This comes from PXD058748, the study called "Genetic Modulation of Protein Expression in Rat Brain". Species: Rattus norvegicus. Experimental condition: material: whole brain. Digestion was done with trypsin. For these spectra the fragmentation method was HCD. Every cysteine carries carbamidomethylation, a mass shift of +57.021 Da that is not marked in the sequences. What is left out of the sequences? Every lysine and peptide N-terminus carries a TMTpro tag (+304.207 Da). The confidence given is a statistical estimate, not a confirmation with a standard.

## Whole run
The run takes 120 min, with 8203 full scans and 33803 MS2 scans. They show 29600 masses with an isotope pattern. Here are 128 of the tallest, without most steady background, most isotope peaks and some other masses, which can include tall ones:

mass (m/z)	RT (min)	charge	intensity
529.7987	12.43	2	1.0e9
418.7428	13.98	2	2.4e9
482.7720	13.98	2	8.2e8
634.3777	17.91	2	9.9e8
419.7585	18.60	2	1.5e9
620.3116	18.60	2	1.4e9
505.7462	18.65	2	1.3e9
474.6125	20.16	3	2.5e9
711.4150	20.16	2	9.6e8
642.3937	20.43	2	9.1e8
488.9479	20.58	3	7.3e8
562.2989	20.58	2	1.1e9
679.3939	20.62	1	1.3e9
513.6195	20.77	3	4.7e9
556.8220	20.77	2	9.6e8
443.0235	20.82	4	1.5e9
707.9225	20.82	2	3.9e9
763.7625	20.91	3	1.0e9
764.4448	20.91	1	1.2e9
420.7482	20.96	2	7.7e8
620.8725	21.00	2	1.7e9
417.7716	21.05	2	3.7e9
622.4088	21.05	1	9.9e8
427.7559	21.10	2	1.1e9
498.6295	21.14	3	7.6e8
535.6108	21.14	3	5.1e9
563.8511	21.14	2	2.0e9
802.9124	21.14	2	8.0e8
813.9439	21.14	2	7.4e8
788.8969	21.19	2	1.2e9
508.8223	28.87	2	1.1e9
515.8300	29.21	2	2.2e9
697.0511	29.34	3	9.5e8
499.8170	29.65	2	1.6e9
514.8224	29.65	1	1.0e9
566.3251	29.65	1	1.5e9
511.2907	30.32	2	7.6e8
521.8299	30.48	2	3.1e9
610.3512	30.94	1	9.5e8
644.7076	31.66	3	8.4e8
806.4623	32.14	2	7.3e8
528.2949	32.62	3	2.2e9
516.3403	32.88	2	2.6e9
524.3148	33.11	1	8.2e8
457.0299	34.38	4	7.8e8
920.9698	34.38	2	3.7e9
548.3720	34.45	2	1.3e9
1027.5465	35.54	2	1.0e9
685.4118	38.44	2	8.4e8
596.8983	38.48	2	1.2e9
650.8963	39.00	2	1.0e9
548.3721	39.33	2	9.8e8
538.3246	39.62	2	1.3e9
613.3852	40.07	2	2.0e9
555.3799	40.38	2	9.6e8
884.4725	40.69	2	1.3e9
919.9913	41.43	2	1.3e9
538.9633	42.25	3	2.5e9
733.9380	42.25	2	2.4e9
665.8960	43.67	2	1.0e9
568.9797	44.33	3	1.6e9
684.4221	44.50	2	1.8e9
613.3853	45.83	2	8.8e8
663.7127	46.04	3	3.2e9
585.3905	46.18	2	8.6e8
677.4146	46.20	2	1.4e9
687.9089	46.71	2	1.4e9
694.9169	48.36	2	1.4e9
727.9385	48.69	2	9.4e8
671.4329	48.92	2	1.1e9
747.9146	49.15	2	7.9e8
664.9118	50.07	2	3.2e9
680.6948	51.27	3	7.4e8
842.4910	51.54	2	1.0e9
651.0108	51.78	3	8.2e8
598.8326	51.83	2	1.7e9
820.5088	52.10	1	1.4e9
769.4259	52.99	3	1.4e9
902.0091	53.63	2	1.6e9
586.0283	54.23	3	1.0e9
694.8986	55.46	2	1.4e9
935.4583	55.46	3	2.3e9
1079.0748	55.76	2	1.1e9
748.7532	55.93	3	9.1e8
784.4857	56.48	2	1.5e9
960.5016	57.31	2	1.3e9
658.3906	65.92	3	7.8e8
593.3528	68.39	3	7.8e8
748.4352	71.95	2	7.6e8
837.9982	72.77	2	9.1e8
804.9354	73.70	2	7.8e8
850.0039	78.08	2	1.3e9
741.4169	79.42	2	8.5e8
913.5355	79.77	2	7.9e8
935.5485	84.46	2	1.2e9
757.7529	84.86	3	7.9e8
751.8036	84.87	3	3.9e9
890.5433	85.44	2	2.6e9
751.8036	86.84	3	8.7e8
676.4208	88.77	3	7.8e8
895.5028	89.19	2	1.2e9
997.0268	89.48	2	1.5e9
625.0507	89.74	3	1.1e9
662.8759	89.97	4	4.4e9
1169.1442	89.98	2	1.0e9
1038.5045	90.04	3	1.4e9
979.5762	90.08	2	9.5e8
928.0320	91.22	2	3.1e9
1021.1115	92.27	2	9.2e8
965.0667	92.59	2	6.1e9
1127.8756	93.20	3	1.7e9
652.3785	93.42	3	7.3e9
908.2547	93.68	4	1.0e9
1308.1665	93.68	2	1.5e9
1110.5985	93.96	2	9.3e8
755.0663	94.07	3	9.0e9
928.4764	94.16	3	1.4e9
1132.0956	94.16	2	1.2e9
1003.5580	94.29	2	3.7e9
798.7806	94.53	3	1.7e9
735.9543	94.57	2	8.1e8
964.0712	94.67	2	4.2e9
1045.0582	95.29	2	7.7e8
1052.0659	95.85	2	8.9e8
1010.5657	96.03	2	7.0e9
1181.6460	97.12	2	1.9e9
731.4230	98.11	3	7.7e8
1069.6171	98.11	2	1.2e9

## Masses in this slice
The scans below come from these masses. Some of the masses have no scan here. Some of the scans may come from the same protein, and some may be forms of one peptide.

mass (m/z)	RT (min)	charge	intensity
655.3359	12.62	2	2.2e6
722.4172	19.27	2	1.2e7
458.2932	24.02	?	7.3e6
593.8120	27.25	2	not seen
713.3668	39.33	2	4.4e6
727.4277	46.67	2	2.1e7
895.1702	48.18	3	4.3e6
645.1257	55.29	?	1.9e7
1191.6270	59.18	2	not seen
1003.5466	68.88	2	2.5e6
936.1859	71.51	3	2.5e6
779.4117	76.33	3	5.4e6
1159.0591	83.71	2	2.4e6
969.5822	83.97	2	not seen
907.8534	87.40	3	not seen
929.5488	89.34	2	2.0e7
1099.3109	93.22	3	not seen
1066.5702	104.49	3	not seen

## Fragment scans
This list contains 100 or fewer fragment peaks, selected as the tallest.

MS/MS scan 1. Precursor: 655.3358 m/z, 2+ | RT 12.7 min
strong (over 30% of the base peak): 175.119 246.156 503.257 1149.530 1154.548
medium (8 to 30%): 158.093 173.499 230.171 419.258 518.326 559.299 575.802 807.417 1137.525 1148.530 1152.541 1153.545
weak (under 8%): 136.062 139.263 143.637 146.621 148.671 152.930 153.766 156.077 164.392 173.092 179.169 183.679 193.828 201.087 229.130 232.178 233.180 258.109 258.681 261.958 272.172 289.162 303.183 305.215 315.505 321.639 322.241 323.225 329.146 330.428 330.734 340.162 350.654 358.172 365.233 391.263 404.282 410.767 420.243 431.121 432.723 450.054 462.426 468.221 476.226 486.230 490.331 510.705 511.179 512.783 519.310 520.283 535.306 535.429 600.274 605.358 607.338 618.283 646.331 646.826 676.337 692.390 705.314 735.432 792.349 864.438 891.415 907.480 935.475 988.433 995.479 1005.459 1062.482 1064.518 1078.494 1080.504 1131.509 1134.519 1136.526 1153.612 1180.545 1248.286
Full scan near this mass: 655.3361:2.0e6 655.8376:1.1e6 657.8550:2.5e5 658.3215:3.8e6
Assignment: NVSSDGAEAR (prob. 99%)
Fragment assignments: y1-NH3 at 158.093; int AE-CO at 173.092; y1 at 175.119; int AE at 201.087; y2-NH3 at 229.130; y2 at 246.156; int GAE at 258.109; tag ion at 305.215; int GAEA at 329.146; y3-NH3 at 358.172; a1 at 391.263; b1 at 419.258; y5-NH3 at 486.230; a2 at 490.331; y5 at 503.257; b2 at 518.326; y6-H2O at 600.274; b3 at 605.358; y6 at 618.283; prec-H2O(2+) at 646.331; prec-NH3(2+) at 646.826; b4 at 692.390; y7 at 705.314; y8 at 792.349; b5 at 807.417; b6 at 864.438; y9 at 891.415; a7 at 907.480; b7 at 935.475; b8 at 1064.518

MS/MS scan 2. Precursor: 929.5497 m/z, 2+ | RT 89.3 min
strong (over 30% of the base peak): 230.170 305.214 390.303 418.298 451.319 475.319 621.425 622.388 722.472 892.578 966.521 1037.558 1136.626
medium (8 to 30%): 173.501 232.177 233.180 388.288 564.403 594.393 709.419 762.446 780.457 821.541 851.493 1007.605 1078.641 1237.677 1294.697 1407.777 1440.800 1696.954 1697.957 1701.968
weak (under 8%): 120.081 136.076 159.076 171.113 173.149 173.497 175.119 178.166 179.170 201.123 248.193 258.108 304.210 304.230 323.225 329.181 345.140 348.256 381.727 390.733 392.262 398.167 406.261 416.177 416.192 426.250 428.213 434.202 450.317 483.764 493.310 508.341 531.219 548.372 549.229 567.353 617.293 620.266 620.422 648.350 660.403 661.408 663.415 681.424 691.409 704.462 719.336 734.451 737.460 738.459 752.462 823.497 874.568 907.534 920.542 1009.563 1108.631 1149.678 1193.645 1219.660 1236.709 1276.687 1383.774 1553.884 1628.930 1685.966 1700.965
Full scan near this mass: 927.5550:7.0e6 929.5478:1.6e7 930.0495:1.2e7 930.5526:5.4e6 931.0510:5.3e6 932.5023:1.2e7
Assignment: IGFSAADAVTGLK (prob. 99%)
Fragment assignments: F immonium at 120.081; int SA at 159.076; int AV at 171.113; int VT at 201.123; int AAD at 258.108; tag ion at 305.214; int AVTG at 329.181; int SAAD at 345.140; a1 at 390.303; b1 at 418.298; y1 at 451.319; b2 at 475.319; y2 at 564.403; a3 at 594.393; y3 at 621.425; b3 at 622.388; a4 at 681.424; b4-H2O at 691.409; y4-H2O at 704.462; b4 at 709.419; y4 at 722.472; a5 at 752.462; b5-H2O at 762.446; b5 at 780.457; y5 at 821.541; a6 at 823.497; b6 at 851.493; y6-H2O at 874.568; y6 at 892.578; prec-H2O(2+) at 920.542; b7 at 966.521; y7 at 1007.605; a8 at 1009.563; b8 at 1037.558; y8 at 1078.641; a9 at 1108.631; b9 at 1136.626; y9 at 1149.678; b10-H2O at 1219.660; y10 at 1236.709; b10 at 1237.677; b11-H2O at 1276.687; b11 at 1294.697; y11 at 1383.774; b12 at 1407.777; y12 at 1440.800

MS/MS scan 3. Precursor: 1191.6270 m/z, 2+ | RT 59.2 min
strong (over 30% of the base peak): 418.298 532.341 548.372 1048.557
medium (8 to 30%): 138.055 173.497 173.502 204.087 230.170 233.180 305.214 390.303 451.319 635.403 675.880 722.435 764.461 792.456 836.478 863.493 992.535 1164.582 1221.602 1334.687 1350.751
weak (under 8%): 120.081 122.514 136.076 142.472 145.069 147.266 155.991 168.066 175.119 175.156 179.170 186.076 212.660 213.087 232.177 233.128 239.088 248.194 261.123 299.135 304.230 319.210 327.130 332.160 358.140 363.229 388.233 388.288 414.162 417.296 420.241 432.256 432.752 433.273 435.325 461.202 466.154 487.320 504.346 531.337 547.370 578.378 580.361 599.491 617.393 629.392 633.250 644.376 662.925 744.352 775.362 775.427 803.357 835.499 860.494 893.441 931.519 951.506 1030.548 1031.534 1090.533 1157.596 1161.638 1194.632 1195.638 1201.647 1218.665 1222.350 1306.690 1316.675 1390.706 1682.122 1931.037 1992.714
Assignment: LNPYAEGDGLPDNSSPK (prob. 99%)
Fragment assignments: Y immonium at 136.076; int PD at 213.087; int PY-CO at 233.128; int PY at 261.123; tag ion at 305.214; int PDN at 327.130; int PYA at 332.160; a1 at 390.303; int PDNS at 414.162; b1 at 418.298; y1 at 451.319; int PYAE at 461.202; a2 at 504.346; b2 at 532.341; y2 at 548.372; y3-H2O at 617.393; b3 at 629.392; int PYAEGD at 633.250; y3 at 635.403; y4 at 722.435; a4 at 764.461; b4-NH3 at 775.427; b4 at 792.456; a5 at 835.499; y5 at 836.478; b5 at 863.493; y6 at 951.506; b6 at 992.535; y7-H2O at 1030.548; y7 at 1048.557; y8 at 1161.638; b8 at 1164.582; y9-NH3 at 1201.647; y9 at 1218.665; b9 at 1221.602; a10 at 1306.690; b10-H2O at 1316.675; b10 at 1334.687; y11 at 1390.706

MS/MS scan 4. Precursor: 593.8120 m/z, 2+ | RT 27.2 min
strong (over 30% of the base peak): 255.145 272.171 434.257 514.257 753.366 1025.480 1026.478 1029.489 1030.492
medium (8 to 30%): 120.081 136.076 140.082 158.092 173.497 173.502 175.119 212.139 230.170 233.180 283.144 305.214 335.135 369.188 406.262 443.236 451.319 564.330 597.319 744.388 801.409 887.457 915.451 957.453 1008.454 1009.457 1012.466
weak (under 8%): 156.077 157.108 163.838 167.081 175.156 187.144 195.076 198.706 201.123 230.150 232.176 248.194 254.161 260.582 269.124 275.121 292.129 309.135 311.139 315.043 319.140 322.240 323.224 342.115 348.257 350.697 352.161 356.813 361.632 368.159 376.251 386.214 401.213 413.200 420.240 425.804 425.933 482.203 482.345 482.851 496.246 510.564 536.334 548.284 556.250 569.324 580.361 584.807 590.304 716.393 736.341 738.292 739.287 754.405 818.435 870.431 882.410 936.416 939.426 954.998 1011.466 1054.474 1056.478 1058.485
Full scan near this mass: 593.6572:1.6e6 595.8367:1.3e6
Assignment: EYFGNPR (prob. 99%)
Fragment assignments: F immonium at 120.081; Y immonium at 136.076; y1-H2O at 157.108; y1-NH3 at 158.092; y1 at 175.119; y2-H2O at 254.161; y2-NH3 at 255.145; int GNP at 269.124; y2 at 272.171; tag ion at 305.214; int FGN at 319.140; int YFG at 368.159; y3-NH3 at 369.188; y3 at 386.214; a1 at 406.262; b1 at 434.257; y4 at 443.236; int YFGN at 482.203; a2 at 569.324; prec-H2O(2+) at 584.807; y5 at 590.304; b2 at 597.319; a3 at 716.393; y6-NH3 at 736.341; b3 at 744.388; y6 at 753.366; b4 at 801.409; a5 at 887.457; b5 at 915.451

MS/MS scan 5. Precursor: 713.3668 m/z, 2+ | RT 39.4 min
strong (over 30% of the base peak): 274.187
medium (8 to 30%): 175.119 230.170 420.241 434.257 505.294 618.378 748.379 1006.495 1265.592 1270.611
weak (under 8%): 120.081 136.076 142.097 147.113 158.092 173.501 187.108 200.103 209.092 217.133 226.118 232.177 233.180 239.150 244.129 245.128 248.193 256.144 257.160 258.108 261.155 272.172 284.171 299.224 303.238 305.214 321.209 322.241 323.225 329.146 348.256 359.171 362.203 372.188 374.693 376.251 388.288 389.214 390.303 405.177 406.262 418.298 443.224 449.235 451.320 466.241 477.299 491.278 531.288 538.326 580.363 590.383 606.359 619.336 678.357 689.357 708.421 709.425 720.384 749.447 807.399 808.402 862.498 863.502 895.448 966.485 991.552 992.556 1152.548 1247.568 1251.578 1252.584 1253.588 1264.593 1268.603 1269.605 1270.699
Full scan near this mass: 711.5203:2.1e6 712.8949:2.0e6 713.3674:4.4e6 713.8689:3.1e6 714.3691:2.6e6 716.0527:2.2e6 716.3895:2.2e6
Assignment: DAQEFAADVR (prob. 99%)
Fragment assignments: F immonium at 120.081; y1-NH3 at 158.092; y1 at 175.119; int AQ at 200.103; y2-NH3 at 257.160; int QE at 258.108; y2 at 274.187; tag ion at 305.214; int AQE at 329.146; y3-NH3 at 372.188; y3 at 389.214; int QEF at 405.177; b1 at 420.241; y4-NH3 at 443.224; b2 at 491.278; y5 at 531.288; b3 at 619.336; y6 at 678.357; a4 at 720.384; b4 at 748.379; y7 at 807.399; y7 iso1 at 808.402; b5 at 895.448; b6 at 966.485; y9 at 1006.495; b8 at 1152.548

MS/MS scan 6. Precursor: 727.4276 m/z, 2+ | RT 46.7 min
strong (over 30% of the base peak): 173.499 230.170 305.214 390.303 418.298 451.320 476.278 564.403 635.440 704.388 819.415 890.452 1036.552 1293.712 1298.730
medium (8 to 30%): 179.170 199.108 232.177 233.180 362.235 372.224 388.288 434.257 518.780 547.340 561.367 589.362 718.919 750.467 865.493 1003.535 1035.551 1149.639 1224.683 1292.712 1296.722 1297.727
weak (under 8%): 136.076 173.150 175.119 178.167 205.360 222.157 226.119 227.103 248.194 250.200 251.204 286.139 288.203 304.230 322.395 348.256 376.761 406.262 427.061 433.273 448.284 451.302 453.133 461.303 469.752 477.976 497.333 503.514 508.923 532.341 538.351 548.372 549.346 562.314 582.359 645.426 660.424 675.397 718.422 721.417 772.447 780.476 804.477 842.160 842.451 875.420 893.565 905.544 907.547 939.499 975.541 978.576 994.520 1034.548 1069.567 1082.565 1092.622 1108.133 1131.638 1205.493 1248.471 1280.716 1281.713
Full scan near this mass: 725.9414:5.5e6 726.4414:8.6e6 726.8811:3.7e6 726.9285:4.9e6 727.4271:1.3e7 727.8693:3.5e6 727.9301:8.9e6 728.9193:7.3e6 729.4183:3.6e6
Assignment: GNLDDALK (prob. 99%)
Fragment assignments: tag ion at 305.214; b1 at 362.235; a2 at 448.284; y1 at 451.320; b2 at 476.278; a3 at 561.367; y2 at 564.403; b3 at 589.362; y3 at 635.440; b4 at 704.388; prec-H2O(2+) at 718.422; prec-NH3(2+) at 718.919; y4 at 750.467; b5 at 819.415; y5 at 865.493; b6 at 890.452; a7 at 975.541; y6 at 978.576; b7 at 1003.535; y7 at 1092.622

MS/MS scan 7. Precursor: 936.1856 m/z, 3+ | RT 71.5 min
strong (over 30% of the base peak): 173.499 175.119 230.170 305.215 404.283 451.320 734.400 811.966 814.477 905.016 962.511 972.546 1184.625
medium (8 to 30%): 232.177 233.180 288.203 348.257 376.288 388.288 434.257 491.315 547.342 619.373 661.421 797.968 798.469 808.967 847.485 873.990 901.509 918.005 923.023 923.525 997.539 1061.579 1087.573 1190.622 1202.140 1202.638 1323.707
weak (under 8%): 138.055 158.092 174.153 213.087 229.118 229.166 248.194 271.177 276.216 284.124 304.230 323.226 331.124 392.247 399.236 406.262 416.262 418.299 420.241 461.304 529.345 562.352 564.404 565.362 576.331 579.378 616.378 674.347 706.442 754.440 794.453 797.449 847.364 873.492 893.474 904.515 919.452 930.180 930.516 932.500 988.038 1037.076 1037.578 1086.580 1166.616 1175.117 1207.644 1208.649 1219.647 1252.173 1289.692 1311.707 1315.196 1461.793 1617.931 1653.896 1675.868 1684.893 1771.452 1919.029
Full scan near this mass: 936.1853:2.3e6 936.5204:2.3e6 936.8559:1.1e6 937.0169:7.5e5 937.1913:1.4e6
Assignment: VSQDLDVEKPDASPTSLQLR (prob. 99%)
Fragment assignments: y1-NH3 at 158.092; y1 at 175.119; int PD at 213.087; int DL at 229.118; y2-NH3 at 271.177; int PDA at 284.124; y2 at 288.203; tag ion at 305.215; int SQD at 331.124; a1 at 376.288; y3-NH3 at 399.236; b1 at 404.283; y3 at 416.262; b2 at 491.315; y4 at 529.345; int EK at 562.352; y5 at 616.378; b3 at 619.373; int VEK at 661.421; b4 at 734.400; y7-NH3 at 797.449; y12(2+) at 808.967; b9(2+) at 811.966; y7 at 814.477; b5 at 847.485; y13(2+) at 873.492; y13(2+) iso1 at 873.990; y8 at 901.509; b11(2+) at 918.005; y14(2+) at 923.023; y14(2+) iso1 at 923.525; prec-H2O(3+) at 930.180; prec-NH3(3+) at 930.516; b6 at 962.511; y9 at 972.546; b13-H2O(2+) at 988.038; y16(2+) at 1037.076; y16(2+) iso1 at 1037.578; b7 at 1061.579; y10 at 1087.573; y11-H2O at 1166.616; y11 at 1184.625; b8 at 1190.622; y19(2+) at 1202.140; y19(2+) iso1 at 1202.638

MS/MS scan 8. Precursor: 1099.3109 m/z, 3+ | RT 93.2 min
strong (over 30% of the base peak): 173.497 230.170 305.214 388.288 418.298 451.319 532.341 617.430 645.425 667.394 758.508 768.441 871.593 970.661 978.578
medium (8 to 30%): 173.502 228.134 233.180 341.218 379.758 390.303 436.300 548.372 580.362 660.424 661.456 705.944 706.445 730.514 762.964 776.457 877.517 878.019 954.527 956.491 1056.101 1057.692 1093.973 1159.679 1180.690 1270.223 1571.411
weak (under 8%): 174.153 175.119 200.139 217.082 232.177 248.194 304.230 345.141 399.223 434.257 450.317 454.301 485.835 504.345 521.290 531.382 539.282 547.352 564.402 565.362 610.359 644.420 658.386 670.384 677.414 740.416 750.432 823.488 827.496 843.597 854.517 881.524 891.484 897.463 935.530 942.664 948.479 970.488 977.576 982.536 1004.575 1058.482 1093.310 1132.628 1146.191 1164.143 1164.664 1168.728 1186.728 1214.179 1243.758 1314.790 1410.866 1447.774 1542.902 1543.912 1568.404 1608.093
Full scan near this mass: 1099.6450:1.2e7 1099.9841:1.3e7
Assignment: LNIIIVSEGAIDTQNKPITSEK (prob. 99%)
Fragment assignments: int NI-CO at 200.139; int SE at 217.082; int NI at 228.134; tag ion at 305.214; int NII at 341.218; int DTQ at 345.141; a1 at 390.303; int PITS at 399.223; b1 at 418.298; y1 at 451.319; int NIII at 454.301; a2 at 504.345; b2 at 532.341; int NK at 547.352; y2 at 580.362; a3 at 617.430; b3 at 645.425; y3 at 667.394; y7(2+) at 705.944; y7(2+) iso1 at 706.445; a4 at 730.514; y4-H2O at 750.432; b4 at 758.508; y8(2+) at 762.964; y4 at 768.441; int TQNK at 776.457; a5 at 843.597; b5 at 871.593; y10(2+) at 877.517; y10(2+) iso1 at 878.019; y5 at 881.524; a6 at 942.664; b6 at 970.661; y6 at 978.578; b7 at 1057.692; prec-H2O(3+) at 1093.310; b16(2+) at 1159.679; b8-H2O at 1168.728; b8 at 1186.728; b9 at 1243.758; b10 at 1314.790; b12 at 1542.902; b12 iso1 at 1543.912

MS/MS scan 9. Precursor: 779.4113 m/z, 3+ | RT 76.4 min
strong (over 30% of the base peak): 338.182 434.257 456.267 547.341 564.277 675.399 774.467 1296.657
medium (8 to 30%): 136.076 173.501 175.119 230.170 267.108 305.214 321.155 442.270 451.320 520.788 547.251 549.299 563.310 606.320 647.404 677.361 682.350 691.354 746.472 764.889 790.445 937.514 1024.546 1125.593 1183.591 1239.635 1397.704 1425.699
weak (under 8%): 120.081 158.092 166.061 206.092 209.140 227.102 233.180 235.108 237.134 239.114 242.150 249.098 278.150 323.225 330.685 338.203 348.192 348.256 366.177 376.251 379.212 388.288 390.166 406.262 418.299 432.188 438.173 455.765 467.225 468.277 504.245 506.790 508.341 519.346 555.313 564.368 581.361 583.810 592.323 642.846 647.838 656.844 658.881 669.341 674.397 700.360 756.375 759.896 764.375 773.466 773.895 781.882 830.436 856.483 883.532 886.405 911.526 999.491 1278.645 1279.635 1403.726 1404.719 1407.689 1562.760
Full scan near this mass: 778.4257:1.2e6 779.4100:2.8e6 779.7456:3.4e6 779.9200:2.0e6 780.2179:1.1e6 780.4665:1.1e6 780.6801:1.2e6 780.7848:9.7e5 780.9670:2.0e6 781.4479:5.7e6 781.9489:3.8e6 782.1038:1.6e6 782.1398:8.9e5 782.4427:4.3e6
Assignment: ELQVHEGNTSFLIPEYR (prob. 99%)
Fragment assignments: F immonium at 120.081; Y immonium at 136.076; y1-NH3 at 158.092; y1 at 175.119; int VH-CO at 209.140; int PE at 227.102; int SF at 235.108; int VH at 237.134; int HE-CO at 239.114; int LQ at 242.150; int HE-H2O at 249.098; int HE at 267.108; tag ion at 305.214; y2-NH3 at 321.155; y2 at 338.182; int SFL at 348.192; int VHE at 366.177; int PEY at 390.166; a1 at 406.262; b1 at 434.257; int HEGN at 438.173; b5(2+) at 456.267; y3 at 467.225; a2 at 519.346; b6(2+) at 520.788; y4-NH3 at 547.251; b2 at 547.341; b7(2+) at 549.299; y4 at 564.277; b8(2+) at 606.320; a3 at 647.404; b9-H2O(2+) at 647.838; b9(2+) at 656.844; b3 at 675.399; y5 at 677.361; b10-H2O(2+) at 691.354; b10(2+) at 700.360; a4 at 746.472; b11-H2O(2+) at 764.889; b11(2+) at 773.895; b4 at 774.467; y13(2+) at 781.882; y6 at 790.445; b12(2+) at 830.436; a5 at 883.532; b5 at 911.526; y7 at 937.514; y8 at 1024.546; y9 at 1125.593; y10 at 1239.635; y11-H2O at 1278.645; y11-NH3 at 1279.635; y11 at 1296.657; y12-H2O at 1407.689; y12 at 1425.699; y13 at 1562.760

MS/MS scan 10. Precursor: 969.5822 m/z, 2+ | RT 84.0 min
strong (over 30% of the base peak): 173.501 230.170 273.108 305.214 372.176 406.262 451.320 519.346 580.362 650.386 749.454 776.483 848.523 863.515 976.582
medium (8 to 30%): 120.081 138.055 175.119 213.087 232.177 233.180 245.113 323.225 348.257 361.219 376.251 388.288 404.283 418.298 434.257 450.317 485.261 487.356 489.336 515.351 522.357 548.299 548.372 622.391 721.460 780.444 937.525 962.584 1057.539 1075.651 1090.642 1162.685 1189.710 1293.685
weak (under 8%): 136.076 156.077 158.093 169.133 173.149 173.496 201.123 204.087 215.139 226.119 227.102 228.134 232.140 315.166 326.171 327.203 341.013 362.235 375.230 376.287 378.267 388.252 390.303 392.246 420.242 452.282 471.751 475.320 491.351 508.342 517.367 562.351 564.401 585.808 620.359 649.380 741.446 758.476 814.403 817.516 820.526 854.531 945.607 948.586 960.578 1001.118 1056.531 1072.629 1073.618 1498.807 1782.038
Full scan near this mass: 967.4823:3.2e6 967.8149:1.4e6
Assignment: TLMVVQVSPVEK (prob. 99%)
Fragment assignments: int VQ at 228.134; tag ion at 305.214; int QVS at 315.166; int PVE at 326.171; int VVQ at 327.203; a1 at 378.267; b1 at 406.262; y1 at 451.320; a2 at 491.351; b2 at 519.346; y2-H2O at 562.351; y2 at 580.362; a3 at 622.391; b3 at 650.386; a4 at 721.460; b4 at 749.454; y4-H2O at 758.476; y4 at 776.483; a5 at 820.526; b5 at 848.523; y5 at 863.515; a6 at 948.586; prec-H2O(2+) at 960.578; y6 at 962.584; b6 at 976.582; y7-H2O at 1072.629; y7-NH3 at 1073.618; b7 at 1075.651; y7 at 1090.642; b8 at 1162.685; y8 at 1189.710

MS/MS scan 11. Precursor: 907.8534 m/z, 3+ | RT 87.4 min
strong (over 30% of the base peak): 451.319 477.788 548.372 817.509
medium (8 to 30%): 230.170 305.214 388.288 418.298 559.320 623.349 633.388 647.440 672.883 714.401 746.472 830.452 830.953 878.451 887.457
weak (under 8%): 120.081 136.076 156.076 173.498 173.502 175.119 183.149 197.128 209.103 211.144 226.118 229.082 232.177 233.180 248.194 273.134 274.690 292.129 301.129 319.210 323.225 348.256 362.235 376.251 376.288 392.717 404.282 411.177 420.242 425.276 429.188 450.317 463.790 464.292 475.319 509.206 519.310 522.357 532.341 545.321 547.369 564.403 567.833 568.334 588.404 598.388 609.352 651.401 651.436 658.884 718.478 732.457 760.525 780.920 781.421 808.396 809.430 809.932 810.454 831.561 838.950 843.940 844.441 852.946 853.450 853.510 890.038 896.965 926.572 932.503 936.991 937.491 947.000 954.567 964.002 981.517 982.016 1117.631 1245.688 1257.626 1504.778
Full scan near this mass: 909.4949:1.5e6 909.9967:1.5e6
Assignment: LNTLAHYQVTDGSSVALVPK (prob. 99%)
Fragment assignments: Y immonium at 136.076; int VP at 197.128; int AH at 209.103; int HY-CO at 273.134; y2(2+) at 274.690; int YQ at 292.129; int HY at 301.129; tag ion at 305.214; b1 at 418.298; int HYQ at 429.188; y1 at 451.319; b6(2+) at 477.788; b2 at 532.341; y2 at 548.372; b7(2+) at 559.320; b8(2+) at 623.349; b3 at 633.388; y3 at 647.440; b9(2+) at 672.883; b10-H2O(2+) at 714.401; a4 at 718.478; b4 at 746.472; y4 at 760.525; b11(2+) at 780.920; b11(2+) iso1 at 781.421; b12(2+) at 809.430; b12(2+) iso1 at 809.932; b5 at 817.509; y5 at 831.561; b13-H2O(2+) at 843.940; b13-NH3(2+) at 844.441; b13(2+) at 852.946; b13(2+) iso1 at 853.450; b14-H2O(2+) at 887.457; a6 at 926.572; b15-H2O(2+) at 936.991; b15-NH3(2+) at 937.491; b6 at 954.567; b16(2+) at 981.517; b7 at 1117.631; b8 at 1245.688

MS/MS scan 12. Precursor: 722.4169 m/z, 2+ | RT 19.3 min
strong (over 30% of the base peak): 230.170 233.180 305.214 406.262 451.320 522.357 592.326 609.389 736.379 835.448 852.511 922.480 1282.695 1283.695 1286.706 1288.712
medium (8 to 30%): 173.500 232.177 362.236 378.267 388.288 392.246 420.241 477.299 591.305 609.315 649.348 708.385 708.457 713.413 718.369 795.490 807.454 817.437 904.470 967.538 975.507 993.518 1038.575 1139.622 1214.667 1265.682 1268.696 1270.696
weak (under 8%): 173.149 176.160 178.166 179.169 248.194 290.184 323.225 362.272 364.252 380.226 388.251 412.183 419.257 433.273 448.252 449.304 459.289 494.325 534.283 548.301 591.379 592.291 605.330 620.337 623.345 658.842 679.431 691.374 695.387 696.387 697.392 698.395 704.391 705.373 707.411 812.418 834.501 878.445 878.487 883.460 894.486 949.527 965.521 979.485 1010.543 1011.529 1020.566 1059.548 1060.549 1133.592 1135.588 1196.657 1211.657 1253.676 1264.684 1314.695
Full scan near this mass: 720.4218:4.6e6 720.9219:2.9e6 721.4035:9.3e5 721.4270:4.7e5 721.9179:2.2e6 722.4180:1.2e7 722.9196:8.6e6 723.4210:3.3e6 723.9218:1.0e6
Assignment: TADGSVSAK (prob. 99%)
Fragment assignments: tag ion at 305.214; a1 at 378.267; b1 at 406.262; a2 at 449.304; y1 at 451.320; b2-H2O at 459.289; b2 at 477.299; y2 at 522.357; y3-H2O at 591.379; b3 at 592.326; y3 at 609.389; b4 at 649.348; a5 at 708.385; y4 at 708.457; prec-H2O(2+) at 713.413; b5-H2O at 718.369; b5 at 736.379; y5 at 795.490; a6 at 807.454; b6-H2O at 817.437; y6-H2O at 834.501; b6 at 835.448; y6 at 852.511; a7 at 894.486; b7-H2O at 904.470; b7 at 922.480; y7-H2O at 949.527; a8 at 965.521; y7 at 967.538; b8-H2O at 975.507; b8 at 993.518; y8-H2O at 1020.566; y8 at 1038.575

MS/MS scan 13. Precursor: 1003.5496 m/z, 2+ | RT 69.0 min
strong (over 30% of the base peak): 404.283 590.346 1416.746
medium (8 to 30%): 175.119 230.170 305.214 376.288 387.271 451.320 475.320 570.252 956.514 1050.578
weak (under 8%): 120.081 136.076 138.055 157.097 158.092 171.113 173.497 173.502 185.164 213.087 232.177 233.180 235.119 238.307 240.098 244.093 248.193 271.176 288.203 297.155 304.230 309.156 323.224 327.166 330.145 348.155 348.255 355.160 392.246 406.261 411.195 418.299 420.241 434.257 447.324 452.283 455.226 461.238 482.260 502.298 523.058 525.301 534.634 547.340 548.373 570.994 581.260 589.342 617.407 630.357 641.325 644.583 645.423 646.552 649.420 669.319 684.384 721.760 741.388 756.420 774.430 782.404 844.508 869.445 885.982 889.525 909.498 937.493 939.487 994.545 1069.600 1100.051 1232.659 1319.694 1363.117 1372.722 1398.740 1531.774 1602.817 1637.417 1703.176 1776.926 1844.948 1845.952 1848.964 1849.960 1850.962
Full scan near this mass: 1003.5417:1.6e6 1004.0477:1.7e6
Assignment: VADPSYLPTQQDVLR (prob. 99%)
Fragment assignments: Y immonium at 136.076; y1-NH3 at 158.092; y1 at 175.119; int DP at 213.087; int QD at 244.093; y2-NH3 at 271.176; y2 at 288.203; tag ion at 305.214; int PTQ-H2O at 309.156; int PTQ at 327.166; int PSY-H2O at 330.145; int PSY at 348.155; a1 at 376.288; y3 at 387.271; b1 at 404.283; a2 at 447.324; int PTQQ at 455.226; int PSYL at 461.238; b2 at 475.320; y4 at 502.298; int PTQQD at 570.252; b3 at 590.346; y5 at 630.357; int PTQQDV at 669.319; y6-NH3 at 741.388; b5-H2O at 756.420; b5 at 774.430; a6 at 909.498; b6 at 937.493; y8-NH3 at 939.487; y8 at 956.514; prec-H2O(2+) at 994.545; b7 at 1050.578; y9 at 1069.600; y10 at 1232.659; y11 at 1319.694; y12-H2O at 1398.740; y12 at 1416.746; y13 at 1531.774; y14 at 1602.817

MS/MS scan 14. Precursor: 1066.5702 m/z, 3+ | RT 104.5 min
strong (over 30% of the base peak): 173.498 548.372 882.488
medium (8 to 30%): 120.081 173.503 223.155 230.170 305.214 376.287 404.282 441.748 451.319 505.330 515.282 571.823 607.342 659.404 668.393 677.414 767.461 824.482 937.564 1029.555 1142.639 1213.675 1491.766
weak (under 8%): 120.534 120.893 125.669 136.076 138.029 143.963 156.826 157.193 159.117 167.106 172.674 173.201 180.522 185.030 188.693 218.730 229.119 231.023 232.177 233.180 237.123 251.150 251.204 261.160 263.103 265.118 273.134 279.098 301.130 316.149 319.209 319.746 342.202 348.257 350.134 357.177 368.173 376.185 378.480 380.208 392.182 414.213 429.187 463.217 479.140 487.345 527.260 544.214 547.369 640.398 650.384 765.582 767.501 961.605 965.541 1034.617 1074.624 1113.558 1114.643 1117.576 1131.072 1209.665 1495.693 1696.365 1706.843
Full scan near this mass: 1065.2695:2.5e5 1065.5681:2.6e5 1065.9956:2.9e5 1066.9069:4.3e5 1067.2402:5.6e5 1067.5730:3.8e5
Assignment: VTYVDFLAYDILDQYHIFEPK (prob. 99%)
Fragment assignments: F immonium at 120.081; Y immonium at 136.076; int HI-CO at 223.155; int DI at 229.119; int TY-CO at 237.123; int HI at 251.150; int FL at 261.160; int DF at 263.103; int TY at 265.118; int YH-CO at 273.134; int YD at 279.098; int YH at 301.130; tag ion at 305.214; int DIL at 342.202; int AYD at 350.134; int LDQ at 357.177; int DFL at 376.185; a1 at 376.287; int YDI at 392.182; b1 at 404.282; int YHI at 414.213; int QYH at 429.187; y1 at 451.319; int LAYD at 463.217; b2 at 505.330; int HIFE at 527.260; int DQYH at 544.214; y2 at 548.372; a3 at 640.398; b3-H2O at 650.384; y3-H2O at 659.404; b3 at 668.393; y3 at 677.414; b4 at 767.461; y4 at 824.482; b5 at 882.488; y5 at 937.564; b6 at 1029.555; y6 at 1074.624; a7 at 1114.643; b16(2+) at 1131.072; b7 at 1142.639; b8 at 1213.675; b10 at 1491.766

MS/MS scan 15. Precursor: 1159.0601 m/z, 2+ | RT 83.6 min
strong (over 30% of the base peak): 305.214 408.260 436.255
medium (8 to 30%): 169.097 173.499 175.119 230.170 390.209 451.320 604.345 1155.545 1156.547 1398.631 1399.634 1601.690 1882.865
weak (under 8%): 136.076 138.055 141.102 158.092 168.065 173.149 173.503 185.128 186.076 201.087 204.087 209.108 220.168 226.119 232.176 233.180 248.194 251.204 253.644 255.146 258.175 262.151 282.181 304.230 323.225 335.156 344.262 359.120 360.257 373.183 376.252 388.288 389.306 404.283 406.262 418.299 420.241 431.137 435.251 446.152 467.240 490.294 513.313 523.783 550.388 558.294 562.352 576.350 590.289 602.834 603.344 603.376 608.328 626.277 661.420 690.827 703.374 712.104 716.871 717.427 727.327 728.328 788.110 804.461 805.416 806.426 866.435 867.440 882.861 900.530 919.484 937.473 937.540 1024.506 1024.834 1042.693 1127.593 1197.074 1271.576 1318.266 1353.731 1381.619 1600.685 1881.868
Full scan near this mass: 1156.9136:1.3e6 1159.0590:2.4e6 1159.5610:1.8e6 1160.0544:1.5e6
Assignment: MPAISDQDMSAYLAEQSR (prob. 99%)
Fragment assignments: Y immonium at 136.076; int PA-CO at 141.102; y1-NH3 at 158.092; int PA at 169.097; y1 at 175.119; int AI at 185.128; int AE at 201.087; y2 at 262.151; int PAI at 282.181; tag ion at 305.214; int DQD at 359.120; y3-NH3 at 373.183; y3 at 390.209; a1 at 408.260; b1 at 436.255; int SDQD at 446.152; a3 at 576.350; y5 at 590.289; b3 at 604.345; y6 at 703.374; b4 at 717.427; b5 at 804.461; y7 at 866.435; y7 iso1 at 867.440; b6 at 919.484; y8 at 937.473; y9 at 1024.506; y10 at 1155.545; y10 iso1 at 1156.547; y12 at 1398.631; y12 iso1 at 1399.634; y14 at 1600.685; y17 at 1881.868

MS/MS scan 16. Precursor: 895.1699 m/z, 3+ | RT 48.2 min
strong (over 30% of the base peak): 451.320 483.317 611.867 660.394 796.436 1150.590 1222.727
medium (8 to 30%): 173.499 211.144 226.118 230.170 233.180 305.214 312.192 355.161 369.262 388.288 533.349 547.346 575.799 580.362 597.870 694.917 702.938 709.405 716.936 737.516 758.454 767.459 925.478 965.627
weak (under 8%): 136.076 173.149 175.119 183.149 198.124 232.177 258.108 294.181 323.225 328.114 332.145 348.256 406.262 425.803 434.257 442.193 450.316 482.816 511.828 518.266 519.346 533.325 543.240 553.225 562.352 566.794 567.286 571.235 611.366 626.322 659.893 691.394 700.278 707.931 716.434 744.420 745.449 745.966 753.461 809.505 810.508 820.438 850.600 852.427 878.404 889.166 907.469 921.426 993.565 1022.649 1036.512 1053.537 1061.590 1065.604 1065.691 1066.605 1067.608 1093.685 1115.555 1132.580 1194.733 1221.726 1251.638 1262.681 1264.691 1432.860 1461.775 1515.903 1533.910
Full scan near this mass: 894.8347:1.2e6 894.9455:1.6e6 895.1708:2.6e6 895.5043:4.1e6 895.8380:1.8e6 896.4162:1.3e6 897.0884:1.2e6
Assignment: KIDGAEPLTPQESEEK (prob. 99%)
Fragment assignments: int PL-CO at 183.149; int PQ-CO at 198.124; int PL at 211.144; int PQ at 226.118; int QE at 258.108; int PLT-H2O at 294.181; tag ion at 305.214; int PLT at 312.192; int PQE at 355.161; b1(2+) at 369.262; b2(2+) at 425.803; int PQES at 442.193; y1 at 451.320; b3(2+) at 483.317; b4(2+) at 511.828; y6-H2O(2+) at 518.266; b5(2+) at 547.346; y2-H2O at 562.352; y7-H2O(2+) at 566.794; y7-NH3(2+) at 567.286; int PQESE at 571.235; y7(2+) at 575.799; y2 at 580.362; b6(2+) at 611.867; y8(2+) at 626.322; b7(2+) at 660.394; y3-H2O at 691.394; int PQESEE at 700.278; b8-H2O(2+) at 707.931; y3 at 709.405; b8(2+) at 716.936; b1 at 737.516; b9-H2O(2+) at 758.454; b9(2+) at 767.459; y4 at 796.436; b2 at 850.600; prec-H2O(3+) at 889.166; y5-H2O at 907.469; y5 at 925.478; b3 at 965.627; b4 at 1022.649; y6-NH3 at 1036.512; y6 at 1053.537; a5 at 1065.691; b5 at 1093.685; y7-H2O at 1132.580; y7 at 1150.590; a6 at 1194.733; b6 at 1222.727; y8 at 1251.638; b8 at 1432.860; y10 at 1461.775; b9-H2O at 1515.903; b9 at 1533.910

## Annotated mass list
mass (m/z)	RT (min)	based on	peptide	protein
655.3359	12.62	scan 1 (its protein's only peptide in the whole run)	NVSSDGAEAR	Arvcf (rests on one peptide)
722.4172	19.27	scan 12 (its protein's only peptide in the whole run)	TADGSVSAK	Olfm2 (rests on one peptide)
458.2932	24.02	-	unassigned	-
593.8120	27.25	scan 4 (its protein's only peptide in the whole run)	EYFGNPR	Integrin beta (A6IRK0) (rests on one peptide)
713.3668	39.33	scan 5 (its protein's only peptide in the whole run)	DAQEFAADVR	Brd2 (rests on one peptide)
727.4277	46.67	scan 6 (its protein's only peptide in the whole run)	GNLDDALK	Nub1 (rests on one peptide)
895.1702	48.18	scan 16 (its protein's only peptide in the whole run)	KIDGAEPLTPQESEEK	Smarca1 (rests on one peptide)
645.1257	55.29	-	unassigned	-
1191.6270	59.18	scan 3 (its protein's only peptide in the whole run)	LNPYAEGDGLPDNSSPK	Plxdc1 (rests on one peptide)
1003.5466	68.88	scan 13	VADPSYLPTQQDVLR	Gnaq
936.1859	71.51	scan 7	VSQDLDVEKPDASPTSLQLR	Sash1
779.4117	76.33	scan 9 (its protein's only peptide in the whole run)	ELQVHEGNTSFLIPEYR	Bbs7 (rests on one peptide)
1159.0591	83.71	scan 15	MPAISDQDMSAYLAEQSR	Plxna1
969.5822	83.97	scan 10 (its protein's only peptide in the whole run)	TLMVVQVSPVEK	Kifc3 (rests on one peptide)
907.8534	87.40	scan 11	LNTLAHYQVTDGSSVALVPK	Plxna1
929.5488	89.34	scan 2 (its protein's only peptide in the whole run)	IGFSAADAVTGLK	Slc33a1 (rests on one peptide)
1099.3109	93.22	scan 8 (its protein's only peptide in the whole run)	LNIIIVSEGAIDTQNKPITSEK	Pfkp (rests on one peptide)
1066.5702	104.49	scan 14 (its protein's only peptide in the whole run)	VTYVDFLAYDILDQYHIFEPK	Gstm1 (rests on one peptide)

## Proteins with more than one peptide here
- Scans 11 and 15: 2 peptides of Plexin-A1 (Plxna1, A0A8I6AGW9). These scans cover residues 1683-1702 and 1922-1939 of its 1995 residues.